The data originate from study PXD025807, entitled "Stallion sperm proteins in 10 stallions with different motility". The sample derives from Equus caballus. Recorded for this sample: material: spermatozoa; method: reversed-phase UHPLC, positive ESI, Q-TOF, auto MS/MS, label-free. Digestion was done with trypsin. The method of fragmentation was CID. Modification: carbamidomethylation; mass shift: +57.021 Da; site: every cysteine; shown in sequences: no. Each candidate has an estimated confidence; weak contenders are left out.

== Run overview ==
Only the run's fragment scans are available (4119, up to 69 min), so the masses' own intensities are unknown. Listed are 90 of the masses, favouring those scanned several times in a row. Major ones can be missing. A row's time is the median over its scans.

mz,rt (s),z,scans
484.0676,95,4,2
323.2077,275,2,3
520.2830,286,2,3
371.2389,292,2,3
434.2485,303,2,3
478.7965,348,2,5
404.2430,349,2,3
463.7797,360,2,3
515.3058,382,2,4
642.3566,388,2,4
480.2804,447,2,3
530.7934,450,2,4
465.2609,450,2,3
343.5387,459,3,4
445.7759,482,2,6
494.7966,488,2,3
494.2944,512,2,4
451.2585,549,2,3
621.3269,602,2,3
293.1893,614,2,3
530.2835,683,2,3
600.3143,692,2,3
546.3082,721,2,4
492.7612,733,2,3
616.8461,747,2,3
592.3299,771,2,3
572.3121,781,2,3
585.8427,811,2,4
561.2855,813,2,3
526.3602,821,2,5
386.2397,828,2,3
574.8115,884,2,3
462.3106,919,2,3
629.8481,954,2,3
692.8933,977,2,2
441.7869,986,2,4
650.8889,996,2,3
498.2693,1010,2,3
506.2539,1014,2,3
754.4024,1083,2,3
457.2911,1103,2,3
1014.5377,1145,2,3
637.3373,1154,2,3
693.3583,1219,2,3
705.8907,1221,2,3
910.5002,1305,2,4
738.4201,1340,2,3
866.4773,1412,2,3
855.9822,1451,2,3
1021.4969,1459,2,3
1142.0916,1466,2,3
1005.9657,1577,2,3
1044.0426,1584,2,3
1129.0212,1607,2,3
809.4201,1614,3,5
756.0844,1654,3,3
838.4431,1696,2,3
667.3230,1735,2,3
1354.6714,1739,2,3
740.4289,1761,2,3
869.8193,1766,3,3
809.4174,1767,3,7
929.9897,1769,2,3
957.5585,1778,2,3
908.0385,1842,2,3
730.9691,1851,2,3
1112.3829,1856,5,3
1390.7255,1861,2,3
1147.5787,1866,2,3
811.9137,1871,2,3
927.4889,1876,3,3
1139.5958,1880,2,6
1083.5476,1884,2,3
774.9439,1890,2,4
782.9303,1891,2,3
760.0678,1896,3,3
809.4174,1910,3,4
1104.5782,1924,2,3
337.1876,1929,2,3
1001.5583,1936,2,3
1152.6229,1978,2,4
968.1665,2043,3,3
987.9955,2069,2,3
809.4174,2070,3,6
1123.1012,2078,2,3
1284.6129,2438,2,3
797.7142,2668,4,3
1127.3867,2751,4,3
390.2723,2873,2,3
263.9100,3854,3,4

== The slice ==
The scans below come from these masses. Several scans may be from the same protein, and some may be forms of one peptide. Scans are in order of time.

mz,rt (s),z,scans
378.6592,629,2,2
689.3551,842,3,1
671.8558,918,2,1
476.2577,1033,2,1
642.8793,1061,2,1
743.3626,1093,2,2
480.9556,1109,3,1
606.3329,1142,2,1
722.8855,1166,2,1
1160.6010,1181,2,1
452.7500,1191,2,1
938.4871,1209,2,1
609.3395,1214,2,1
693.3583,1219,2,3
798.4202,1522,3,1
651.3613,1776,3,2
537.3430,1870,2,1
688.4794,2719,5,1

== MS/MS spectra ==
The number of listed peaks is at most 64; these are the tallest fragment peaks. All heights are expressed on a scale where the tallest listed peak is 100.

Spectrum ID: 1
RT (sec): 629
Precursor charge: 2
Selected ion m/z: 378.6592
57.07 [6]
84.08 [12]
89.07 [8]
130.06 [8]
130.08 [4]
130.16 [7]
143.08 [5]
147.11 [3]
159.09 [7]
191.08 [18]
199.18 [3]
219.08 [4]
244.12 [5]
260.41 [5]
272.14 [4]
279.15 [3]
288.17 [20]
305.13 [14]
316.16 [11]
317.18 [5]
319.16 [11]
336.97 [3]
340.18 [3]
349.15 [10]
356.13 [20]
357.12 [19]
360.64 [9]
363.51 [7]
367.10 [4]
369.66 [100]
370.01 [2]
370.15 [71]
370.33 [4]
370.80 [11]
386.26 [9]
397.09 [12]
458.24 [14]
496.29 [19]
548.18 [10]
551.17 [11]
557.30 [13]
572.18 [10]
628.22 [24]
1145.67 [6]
Likeliest peptide: not identified

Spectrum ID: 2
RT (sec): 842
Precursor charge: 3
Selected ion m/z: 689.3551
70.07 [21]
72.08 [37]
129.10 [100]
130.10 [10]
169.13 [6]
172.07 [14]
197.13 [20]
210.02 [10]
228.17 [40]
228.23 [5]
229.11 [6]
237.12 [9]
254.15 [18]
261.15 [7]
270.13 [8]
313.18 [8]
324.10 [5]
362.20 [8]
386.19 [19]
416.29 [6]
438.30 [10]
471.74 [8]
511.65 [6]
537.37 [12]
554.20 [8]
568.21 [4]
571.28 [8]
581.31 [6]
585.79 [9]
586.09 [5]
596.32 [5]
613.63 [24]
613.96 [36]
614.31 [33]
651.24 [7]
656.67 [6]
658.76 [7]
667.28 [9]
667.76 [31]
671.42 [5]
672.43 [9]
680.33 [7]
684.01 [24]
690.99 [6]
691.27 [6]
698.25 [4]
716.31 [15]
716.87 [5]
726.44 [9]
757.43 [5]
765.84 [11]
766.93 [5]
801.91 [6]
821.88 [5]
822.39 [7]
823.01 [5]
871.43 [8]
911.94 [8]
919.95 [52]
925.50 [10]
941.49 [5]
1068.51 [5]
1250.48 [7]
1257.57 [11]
Likeliest peptide: VKPVLSGEDAEAVHSDASVR 90%
What each peak is:
919.95: y18^2
228.17: b2
72.08: imm. V
613.63: y18^3
70.07: imm. P
386.19: y7^2
537.37: b5
925.50: b9
871.43: y17^2
571.28: y11^2
716.87: b14^2
941.49: y9
821.88: y16^2

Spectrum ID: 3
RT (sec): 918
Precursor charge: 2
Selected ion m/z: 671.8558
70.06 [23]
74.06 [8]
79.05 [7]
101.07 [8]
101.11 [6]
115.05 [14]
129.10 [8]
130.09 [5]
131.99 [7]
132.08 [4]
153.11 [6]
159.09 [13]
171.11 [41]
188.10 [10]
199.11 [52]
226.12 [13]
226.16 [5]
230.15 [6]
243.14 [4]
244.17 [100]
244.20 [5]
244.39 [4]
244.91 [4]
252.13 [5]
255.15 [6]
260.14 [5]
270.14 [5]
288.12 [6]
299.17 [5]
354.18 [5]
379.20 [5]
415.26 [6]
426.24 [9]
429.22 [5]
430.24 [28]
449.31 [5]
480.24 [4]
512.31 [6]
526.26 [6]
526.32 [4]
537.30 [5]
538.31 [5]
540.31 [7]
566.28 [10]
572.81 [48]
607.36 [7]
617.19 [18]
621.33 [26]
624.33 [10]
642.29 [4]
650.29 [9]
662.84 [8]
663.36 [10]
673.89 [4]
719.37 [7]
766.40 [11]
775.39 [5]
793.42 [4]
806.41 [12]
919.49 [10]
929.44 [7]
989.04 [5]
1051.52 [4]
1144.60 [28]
Likeliest peptide: TPPQISPAATMTK 99%
What each peak is:
199.11: b2
572.81: y11^2
171.11: a2
1144.60: y11
621.33: y12^2
70.06: imm. P
226.12: int PQ
806.41: y8
919.49: y9
624.33: b6
426.24: int PQIS
101.07: imm. Q
662.84: prec-H2O^2
74.06: a1
129.10: y1-H2O
719.37: y7
101.11: imm. K
230.15: y2-H2O
775.39: b8-NH3
130.09: y1-NH3
537.30: b5
379.20: y3

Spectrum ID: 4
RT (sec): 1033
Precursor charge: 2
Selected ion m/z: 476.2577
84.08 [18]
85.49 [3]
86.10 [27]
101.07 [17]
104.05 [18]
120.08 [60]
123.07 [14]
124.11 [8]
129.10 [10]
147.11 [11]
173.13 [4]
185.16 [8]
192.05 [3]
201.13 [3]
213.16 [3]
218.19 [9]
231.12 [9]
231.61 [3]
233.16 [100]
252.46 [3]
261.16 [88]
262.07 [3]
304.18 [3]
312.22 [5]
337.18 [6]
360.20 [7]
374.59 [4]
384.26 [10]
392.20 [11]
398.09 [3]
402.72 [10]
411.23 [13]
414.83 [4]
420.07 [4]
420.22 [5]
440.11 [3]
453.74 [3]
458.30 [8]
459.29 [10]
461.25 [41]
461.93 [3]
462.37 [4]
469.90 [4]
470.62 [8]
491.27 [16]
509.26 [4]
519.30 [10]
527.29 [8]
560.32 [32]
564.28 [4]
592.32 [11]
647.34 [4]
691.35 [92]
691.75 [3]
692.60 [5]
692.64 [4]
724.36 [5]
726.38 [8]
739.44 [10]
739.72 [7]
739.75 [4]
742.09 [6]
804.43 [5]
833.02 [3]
Likeliest peptide: FLMVTGQR 95%
What each peak is:
233.16: a2
691.35: y6
261.16: b2
120.08: imm. F
461.25: y4
560.32: y5
86.10: imm. L/I
104.05: imm. M
101.07: imm. Q
491.27: b4
392.20: b3
592.32: b5
402.72: y7^2
231.12: int MV
360.20: y3
337.18: y6-H2O^2
804.43: y7
173.13: int VT-CO
201.13: int VT

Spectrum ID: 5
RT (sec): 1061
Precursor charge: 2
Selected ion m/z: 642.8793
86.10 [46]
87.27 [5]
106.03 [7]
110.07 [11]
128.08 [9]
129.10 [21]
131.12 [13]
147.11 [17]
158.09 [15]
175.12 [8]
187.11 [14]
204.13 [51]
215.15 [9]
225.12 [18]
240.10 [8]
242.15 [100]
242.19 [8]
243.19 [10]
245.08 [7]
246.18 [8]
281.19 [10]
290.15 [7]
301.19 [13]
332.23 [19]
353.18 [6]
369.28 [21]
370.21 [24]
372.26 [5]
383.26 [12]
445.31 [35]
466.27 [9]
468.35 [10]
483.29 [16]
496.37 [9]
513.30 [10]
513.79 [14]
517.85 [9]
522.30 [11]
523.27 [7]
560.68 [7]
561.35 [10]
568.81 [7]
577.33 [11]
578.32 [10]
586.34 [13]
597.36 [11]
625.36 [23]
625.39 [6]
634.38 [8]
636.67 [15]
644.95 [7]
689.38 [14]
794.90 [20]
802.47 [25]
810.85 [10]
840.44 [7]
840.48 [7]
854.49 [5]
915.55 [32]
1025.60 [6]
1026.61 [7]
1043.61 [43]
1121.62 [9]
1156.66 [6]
Likeliest peptide: LQQLIEDLKGK 99%
What each peak is:
242.15: b2
204.13: y2
86.10: imm. L/I
1043.61: y9
445.31: y4
915.55: y8
802.47: y7
370.21: b3
129.10: y1-H2O
332.23: y3
225.12: b2-NH3
147.11: y1
483.29: b4
513.79: y9-NH3^2
689.38: y6
187.11: y2-NH3
586.34: y10^2
577.33: y10-H2O^2
522.30: y9^2
513.30: y9-H2O^2
1121.62: b10-NH3
466.27: b4-NH3
242.19: int LK
1026.61: y9-H2O M+1
840.44: b7
245.08: int ED
1025.60: y9-H2O
353.18: b3-NH3

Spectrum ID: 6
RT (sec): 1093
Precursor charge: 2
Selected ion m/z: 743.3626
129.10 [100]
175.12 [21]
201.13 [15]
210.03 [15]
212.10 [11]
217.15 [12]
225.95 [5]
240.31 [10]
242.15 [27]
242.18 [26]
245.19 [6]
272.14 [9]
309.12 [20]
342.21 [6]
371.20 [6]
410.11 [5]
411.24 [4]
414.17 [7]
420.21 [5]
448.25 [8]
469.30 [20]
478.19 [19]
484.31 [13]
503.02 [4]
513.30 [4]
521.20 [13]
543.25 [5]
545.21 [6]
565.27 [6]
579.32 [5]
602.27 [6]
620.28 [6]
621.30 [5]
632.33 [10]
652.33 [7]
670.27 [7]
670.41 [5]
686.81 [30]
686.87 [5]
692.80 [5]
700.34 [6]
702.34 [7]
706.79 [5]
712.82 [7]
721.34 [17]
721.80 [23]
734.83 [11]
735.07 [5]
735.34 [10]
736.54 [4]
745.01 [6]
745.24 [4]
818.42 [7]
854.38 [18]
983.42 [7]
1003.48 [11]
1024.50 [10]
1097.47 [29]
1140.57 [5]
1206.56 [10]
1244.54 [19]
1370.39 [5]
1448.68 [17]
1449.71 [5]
Likeliest peptide: IKFNESFAEMNR 99%
What each peak is:
686.81: y11^2
1097.47: y9
242.18: b2
175.12: y1
1244.54: y10
478.19: int FNES
854.38: y7
632.33: b5
272.14: y2-NH3
983.42: y8
702.34: b6-NH3
620.28: y5
602.27: y5-H2O
420.21: y3

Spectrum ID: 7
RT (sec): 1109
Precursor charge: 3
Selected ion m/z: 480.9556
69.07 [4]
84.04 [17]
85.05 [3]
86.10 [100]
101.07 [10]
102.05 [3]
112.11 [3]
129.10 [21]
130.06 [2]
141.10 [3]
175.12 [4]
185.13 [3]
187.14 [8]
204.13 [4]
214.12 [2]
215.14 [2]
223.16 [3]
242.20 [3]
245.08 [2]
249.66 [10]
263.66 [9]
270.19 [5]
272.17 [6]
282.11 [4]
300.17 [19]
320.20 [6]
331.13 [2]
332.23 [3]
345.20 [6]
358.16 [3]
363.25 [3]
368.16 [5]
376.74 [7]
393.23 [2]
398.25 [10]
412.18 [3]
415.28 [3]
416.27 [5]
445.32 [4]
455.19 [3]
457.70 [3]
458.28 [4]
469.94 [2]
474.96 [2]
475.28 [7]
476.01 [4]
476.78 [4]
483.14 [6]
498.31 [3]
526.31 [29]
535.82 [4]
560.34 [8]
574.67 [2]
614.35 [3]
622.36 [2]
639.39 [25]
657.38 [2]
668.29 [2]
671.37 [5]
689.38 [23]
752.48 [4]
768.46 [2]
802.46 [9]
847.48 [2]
Compared with scan 5, the neutral mass is about 156.10 Da heavier. Recurring here: scan 5's y2, y3, y4, y6 and y7. Shifted by that mass: that scan's b2 to 398.25 (b3 here), b3 to 526.31 (b4 here), b4 to 639.39 (b5 here).
Likeliest peptide: RLQQLIEDLKGK 99%
What each peak is:
86.10: imm. L/I
526.31: b4
639.39: b5
689.38: y6
129.10: y1-H2O
84.04: imm. E-H2O
101.07: imm. Q
398.25: b3
263.66: b4^2
802.46: y7
560.34: y5
475.28: prec-NH3^3
376.74: b6^2
345.20: y6^2
320.20: b5^2
671.37: y6-H2O
270.19: b2
752.48: b6
458.28: y8^2
204.13: y2
445.32: y4
102.05: imm. E
358.16: int IED
242.20: a2
498.31: a4
223.16: y4^2
332.23: y3
85.05: imm. E-H2O M+1
393.23: y7-NH3^2
474.96: prec-H2O^3
622.36: b5-NH3

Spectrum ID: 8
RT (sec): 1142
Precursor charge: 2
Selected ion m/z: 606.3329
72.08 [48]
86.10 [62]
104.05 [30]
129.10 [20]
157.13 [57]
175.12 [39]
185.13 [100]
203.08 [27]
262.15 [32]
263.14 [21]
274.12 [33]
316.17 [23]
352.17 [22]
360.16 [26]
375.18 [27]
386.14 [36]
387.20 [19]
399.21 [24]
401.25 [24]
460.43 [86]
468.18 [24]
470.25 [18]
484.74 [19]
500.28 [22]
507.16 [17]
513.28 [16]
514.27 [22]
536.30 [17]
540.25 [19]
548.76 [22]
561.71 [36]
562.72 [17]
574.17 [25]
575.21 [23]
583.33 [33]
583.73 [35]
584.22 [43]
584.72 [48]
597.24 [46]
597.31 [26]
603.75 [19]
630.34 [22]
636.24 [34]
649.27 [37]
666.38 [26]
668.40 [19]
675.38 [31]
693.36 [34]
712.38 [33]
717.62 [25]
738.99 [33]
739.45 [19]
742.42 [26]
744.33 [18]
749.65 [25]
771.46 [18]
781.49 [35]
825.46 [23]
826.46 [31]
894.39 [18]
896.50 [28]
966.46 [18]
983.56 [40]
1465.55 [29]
Likeliest peptide: ALMALEIAHSR 99%
What each peak is:
185.13: b2
86.10: imm. L/I
157.13: a2
175.12: y1
712.38: y6
583.33: y5
262.15: y2
104.05: imm. M
896.50: y8
742.42: b7
399.21: y3
316.17: b3
825.46: y7
514.27: y9^2
387.20: b4
470.25: y4

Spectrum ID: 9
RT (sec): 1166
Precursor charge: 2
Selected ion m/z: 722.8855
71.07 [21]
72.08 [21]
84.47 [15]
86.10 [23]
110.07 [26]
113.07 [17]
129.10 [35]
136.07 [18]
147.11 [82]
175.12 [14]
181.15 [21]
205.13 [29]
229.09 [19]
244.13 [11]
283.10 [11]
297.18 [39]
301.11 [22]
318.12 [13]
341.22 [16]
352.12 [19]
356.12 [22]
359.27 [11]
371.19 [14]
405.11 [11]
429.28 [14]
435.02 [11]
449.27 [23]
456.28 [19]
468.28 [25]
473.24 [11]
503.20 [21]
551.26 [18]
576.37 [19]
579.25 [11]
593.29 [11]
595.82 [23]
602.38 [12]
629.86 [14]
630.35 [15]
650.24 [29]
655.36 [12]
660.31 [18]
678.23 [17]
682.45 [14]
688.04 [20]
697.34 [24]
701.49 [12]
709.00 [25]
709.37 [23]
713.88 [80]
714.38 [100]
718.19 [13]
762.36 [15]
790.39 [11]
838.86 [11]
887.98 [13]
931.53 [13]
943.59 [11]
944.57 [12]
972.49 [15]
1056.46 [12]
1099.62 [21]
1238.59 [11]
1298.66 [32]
Likeliest peptide: EGNNSLDIKDLVK 99%
What each peak is:
714.38: prec-NH3^2
147.11: y1
713.88: prec-H2O^2
129.10: y1-H2O
1298.66: b12
86.10: imm. L/I
301.11: b3
72.08: imm. V
456.28: y4-H2O
629.86: y11^2
602.38: y5
283.10: b3-H2O
943.59: y8
359.27: y3

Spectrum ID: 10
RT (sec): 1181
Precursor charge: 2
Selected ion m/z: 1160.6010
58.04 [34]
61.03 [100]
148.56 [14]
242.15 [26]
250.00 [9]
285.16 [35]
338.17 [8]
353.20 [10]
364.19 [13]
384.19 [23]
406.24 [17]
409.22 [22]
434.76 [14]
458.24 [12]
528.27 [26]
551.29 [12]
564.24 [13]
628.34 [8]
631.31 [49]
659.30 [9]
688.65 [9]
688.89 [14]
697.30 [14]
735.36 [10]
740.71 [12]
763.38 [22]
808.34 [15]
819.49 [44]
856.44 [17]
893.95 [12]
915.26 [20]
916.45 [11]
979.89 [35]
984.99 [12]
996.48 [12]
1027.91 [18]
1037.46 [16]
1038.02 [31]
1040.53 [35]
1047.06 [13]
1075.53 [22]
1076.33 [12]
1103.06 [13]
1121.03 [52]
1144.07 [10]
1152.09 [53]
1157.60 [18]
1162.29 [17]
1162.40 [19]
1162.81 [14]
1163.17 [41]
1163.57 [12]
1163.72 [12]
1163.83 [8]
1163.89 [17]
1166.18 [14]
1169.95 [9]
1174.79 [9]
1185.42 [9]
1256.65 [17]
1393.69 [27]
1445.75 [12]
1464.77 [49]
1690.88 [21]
Likeliest peptide: AVAFQNPQAHVIENLHAAAYR 90%
What each peak is:
1152.09: prec-NH3^2
1464.77: y13
631.31: b6
242.15: b3
409.22: y3
1075.53: y19^2
1157.60: y10
1256.65: y11
856.44: b8
893.95: y16-NH3^2
551.29: y5
1163.57: b11

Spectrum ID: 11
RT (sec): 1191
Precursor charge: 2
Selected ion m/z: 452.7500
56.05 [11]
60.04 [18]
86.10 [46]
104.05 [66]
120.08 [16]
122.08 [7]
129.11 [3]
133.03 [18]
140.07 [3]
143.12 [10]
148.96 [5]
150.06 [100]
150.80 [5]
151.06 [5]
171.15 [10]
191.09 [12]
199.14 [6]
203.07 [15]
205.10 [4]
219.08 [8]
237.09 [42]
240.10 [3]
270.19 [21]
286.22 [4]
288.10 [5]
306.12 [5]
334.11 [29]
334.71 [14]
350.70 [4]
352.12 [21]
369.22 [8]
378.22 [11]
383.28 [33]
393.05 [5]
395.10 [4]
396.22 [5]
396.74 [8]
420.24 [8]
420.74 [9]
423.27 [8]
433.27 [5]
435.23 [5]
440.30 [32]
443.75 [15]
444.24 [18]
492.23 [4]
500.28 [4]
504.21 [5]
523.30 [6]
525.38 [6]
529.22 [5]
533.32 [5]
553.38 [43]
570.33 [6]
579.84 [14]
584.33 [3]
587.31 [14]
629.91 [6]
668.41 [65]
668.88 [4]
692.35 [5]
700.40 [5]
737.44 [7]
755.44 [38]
Likeliest peptide: FGISDLPR 90%
What each peak is:
86.10: imm. L/I
120.08: imm. F
443.75: prec-H2O^2
587.31: y5
700.40: y6
350.70: y6^2
205.10: b2
500.28: y4
129.11: imm. R

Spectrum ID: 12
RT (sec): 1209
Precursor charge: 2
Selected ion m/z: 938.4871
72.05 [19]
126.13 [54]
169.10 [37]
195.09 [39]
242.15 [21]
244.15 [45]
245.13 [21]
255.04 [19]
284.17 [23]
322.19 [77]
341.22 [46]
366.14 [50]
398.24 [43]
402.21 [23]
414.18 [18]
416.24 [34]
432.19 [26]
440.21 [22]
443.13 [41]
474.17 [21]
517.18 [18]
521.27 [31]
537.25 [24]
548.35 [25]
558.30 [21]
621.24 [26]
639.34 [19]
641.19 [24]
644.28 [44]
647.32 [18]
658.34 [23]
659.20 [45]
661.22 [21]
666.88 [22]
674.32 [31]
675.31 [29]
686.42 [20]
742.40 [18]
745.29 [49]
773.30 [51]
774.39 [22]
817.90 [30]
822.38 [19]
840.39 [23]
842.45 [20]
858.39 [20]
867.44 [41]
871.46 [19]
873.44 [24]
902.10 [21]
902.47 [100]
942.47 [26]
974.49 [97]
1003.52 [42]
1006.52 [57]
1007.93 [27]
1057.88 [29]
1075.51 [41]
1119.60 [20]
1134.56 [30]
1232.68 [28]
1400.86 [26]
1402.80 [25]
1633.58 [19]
Likeliest peptide: ANQCAVLIYTSGTVGPPK 90%
What each peak is:
1006.52: y10
341.22: y3
644.28: b6
398.24: y4
1134.56: b10
1232.68: y12
1402.80: y14
474.17: b4
1119.60: y11
742.40: y8
Probable co-eluting peptide: AAVSVEGKMTPPLTGDFR (2+, m/z 938.49): y2 322.19, b9 873.44, y8 902.47, b10 974.49, y9 1003.52

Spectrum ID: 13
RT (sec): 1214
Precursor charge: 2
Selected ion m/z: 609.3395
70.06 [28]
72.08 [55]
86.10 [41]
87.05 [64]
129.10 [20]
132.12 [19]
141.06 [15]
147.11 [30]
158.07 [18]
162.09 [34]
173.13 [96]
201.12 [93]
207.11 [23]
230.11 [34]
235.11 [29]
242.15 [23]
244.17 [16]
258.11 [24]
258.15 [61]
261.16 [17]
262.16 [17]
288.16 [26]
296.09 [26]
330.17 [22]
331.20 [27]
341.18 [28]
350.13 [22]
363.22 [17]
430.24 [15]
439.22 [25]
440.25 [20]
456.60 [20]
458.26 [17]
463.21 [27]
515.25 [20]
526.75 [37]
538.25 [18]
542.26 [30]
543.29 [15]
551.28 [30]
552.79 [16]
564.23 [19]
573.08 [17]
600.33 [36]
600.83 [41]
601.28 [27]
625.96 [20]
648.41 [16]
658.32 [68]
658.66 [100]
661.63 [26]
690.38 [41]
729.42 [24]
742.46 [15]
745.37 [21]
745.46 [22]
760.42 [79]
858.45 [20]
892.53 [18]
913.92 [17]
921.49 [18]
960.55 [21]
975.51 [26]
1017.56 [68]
Likeliest peptide: SLSAVASELVNK 99%
What each peak is:
173.13: a2
201.12: b2
760.42: y7
1017.56: y10
87.05: imm. N
258.15: int SAV
72.08: imm. V
86.10: imm. L/I
600.83: prec-NH3^2
600.33: prec-H2O^2
147.11: y1
341.18: b4-H2O
288.16: b3
242.15: int AVA
330.17: int SEL
745.37: b8
858.45: b9
440.25: b5-H2O
458.26: b5
261.16: y2
430.24: y8^2

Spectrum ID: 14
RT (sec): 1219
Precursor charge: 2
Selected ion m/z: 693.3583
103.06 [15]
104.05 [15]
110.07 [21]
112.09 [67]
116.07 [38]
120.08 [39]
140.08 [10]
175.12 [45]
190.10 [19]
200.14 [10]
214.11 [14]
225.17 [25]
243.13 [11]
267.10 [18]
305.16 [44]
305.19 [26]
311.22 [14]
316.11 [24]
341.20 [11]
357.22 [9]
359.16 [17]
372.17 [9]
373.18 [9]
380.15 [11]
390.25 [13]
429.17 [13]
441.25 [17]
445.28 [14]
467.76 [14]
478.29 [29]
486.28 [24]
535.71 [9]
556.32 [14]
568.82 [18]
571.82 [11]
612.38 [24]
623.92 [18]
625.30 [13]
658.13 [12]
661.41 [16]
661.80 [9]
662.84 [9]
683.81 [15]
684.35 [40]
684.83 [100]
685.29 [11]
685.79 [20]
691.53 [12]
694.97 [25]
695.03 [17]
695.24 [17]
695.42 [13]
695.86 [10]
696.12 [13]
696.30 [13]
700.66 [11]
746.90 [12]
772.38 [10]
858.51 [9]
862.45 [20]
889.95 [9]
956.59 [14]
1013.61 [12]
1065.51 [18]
Likeliest peptide: RISEQFTAMFR 90%
What each peak is:
684.83: prec-NH3^2
175.12: y1
305.16: y2-NH3
684.35: prec-H2O^2
120.08: imm. F
862.45: b7
104.05: imm. M
625.30: y5
772.38: y6
357.22: b3

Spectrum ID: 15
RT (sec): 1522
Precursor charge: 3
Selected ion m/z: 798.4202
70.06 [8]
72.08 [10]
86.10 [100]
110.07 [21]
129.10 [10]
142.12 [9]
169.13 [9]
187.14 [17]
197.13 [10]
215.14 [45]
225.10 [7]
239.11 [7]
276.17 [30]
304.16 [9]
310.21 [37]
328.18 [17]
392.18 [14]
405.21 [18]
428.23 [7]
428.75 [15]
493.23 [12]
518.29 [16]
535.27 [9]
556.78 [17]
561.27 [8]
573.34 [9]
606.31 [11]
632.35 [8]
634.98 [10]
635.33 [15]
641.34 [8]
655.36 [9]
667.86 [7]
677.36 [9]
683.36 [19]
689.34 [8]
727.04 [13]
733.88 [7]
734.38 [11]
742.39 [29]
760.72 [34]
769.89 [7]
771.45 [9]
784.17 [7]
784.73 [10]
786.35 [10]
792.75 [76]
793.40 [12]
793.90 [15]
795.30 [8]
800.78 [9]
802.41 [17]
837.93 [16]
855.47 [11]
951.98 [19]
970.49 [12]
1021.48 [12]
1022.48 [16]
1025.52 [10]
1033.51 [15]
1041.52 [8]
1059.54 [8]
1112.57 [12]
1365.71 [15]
Likeliest peptide: LTLYDIAHTPGVAADLSHIETR 99%
What each peak is:
86.10: imm. L/I
792.75: prec-NH3^3
215.14: b2
310.21: b3-H2O
760.72: y21^3
276.17: y2
742.39: y6
110.07: imm. H
683.36: y13^2
951.98: y18^2
405.21: y3
556.78: y10^2
328.18: y5^2
187.14: a2
802.41: y15^2
837.93: y16^2
518.29: y4
1365.71: y13
1033.51: y19^2
793.90: y15-NH3^2
392.18: int LYD
727.04: y20^3
793.40: y15-H2O^2
970.49: y8
493.23: int TLYD
1112.57: y10
855.47: y7
734.38: y14^2 M+1
606.31: b5
72.08: imm. V
197.13: b2-H2O
655.36: y5
689.34: y19^3
1041.52: y9
632.35: b12-H2O^2
1059.54: b20^2
70.06: imm. P
641.34: b12^2
225.10: int SH
733.88: y14^2
667.86: b13-H2O^2
239.11: int HT
769.89: b15^2

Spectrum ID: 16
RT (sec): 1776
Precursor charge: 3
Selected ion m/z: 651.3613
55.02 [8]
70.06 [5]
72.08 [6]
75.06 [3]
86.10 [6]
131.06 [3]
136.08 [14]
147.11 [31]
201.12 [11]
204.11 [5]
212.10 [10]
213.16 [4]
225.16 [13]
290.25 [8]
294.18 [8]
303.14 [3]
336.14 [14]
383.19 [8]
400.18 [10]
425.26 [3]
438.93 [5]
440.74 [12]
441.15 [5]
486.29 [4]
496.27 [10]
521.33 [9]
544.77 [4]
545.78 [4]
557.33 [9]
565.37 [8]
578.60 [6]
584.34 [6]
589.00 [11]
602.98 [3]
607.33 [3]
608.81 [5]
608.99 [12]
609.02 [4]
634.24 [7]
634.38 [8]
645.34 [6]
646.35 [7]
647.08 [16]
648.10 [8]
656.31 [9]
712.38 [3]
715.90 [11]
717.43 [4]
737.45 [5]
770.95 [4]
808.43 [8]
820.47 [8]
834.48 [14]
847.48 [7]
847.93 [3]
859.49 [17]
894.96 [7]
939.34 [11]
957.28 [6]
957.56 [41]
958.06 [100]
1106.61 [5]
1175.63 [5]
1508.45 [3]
Likeliest peptide: no peptide assigned

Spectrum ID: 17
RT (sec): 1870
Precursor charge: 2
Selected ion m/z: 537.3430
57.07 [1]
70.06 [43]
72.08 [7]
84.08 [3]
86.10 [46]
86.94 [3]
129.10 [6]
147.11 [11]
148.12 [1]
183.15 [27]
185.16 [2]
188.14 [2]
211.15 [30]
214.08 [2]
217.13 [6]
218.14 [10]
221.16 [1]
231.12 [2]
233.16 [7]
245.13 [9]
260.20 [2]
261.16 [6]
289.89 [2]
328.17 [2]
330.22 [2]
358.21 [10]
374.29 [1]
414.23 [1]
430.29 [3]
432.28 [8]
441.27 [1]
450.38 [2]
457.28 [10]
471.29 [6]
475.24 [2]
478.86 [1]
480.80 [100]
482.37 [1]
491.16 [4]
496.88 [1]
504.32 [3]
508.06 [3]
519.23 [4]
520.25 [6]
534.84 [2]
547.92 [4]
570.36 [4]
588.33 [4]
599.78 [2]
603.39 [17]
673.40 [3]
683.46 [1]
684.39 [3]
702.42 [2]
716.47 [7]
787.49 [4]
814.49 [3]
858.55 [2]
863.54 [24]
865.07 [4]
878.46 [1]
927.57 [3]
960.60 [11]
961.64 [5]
Likeliest peptide: LPFLVMIIK 99%
What each peak is:
480.80: y8^2
86.10: imm. L/I
70.06: imm. P
211.15: b2
183.15: a2
863.54: y7
603.39: y5
960.60: y8
147.11: y1
457.28: int PFLV
358.21: b3
245.13: int PF
432.28: y7^2
233.16: int FL-CO
716.47: y6
72.08: imm. V
261.16: int FL
471.29: b4
217.13: int PF-CO
129.10: y1-H2O
570.36: b5
504.32: y4
927.57: b8
84.08: imm. K-NH3
814.49: b7
231.12: int VM
260.20: y2
330.22: a3

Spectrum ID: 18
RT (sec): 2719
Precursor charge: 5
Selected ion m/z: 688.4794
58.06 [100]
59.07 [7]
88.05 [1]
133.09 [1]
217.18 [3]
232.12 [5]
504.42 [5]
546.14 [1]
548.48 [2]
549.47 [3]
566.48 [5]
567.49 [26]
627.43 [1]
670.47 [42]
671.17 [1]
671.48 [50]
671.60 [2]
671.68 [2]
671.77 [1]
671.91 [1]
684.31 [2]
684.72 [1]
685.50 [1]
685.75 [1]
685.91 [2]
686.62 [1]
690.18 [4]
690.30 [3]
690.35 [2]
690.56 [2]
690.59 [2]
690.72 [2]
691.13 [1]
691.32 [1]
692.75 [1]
Likeliest peptide: no peptide assigned

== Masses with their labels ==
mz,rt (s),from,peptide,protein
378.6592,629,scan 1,unknown,-
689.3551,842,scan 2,VKPVLSGEDAEAVHSDASVR,CABYR
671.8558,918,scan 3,TPPQISPAATMTK,IQ domain-containing protein N (A0A9L0S995)
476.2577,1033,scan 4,FLMVTGQR,HSPB9
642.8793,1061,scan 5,LQQLIEDLKGK,ACR
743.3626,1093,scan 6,IKFNESFAEMNR,COX4I1
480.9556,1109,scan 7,RLQQLIEDLKGK,ACR
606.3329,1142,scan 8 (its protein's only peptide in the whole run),ALMALEIAHSR,CCDC27 (rests on one peptide)
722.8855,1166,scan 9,EGNNSLDIKDLVK,CABYR
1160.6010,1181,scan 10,AVAFQNPQAHVIENLHAAAYR,"Cytochrome b-c1 complex subunit 2, mitochondrial (K9K4B9)"
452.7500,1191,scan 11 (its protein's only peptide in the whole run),FGISDLPR,EFHC1 (rests on one peptide)
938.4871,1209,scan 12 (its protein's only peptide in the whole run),ANQCAVLIYTSGTVGPPK,ACSBG2 (rests on one peptide)
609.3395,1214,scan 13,SLSAVASELVNK,AKAP3
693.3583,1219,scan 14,RISEQFTAMFR,TUBB4A
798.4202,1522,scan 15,LTLYDIAHTPGVAADLSHIETR,MDH2
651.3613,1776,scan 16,unknown,-
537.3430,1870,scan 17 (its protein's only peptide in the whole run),LPFLVMIIK,CFAP20 (rests on one peptide)
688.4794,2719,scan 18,unknown,-

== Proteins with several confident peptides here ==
- Scans 2 and 9: 2 peptides of Calcium-binding tyrosine phosphorylation-regulated protein (CABYR, A0A3Q2H8I8). These scans cover residues 49-61 and 436-455 of its 482 residues.
- Scans 5 and 7: 2 peptides of Acrosin (ACR, F6ZRT9). These scans cover residues 368-379 of its 402 residues.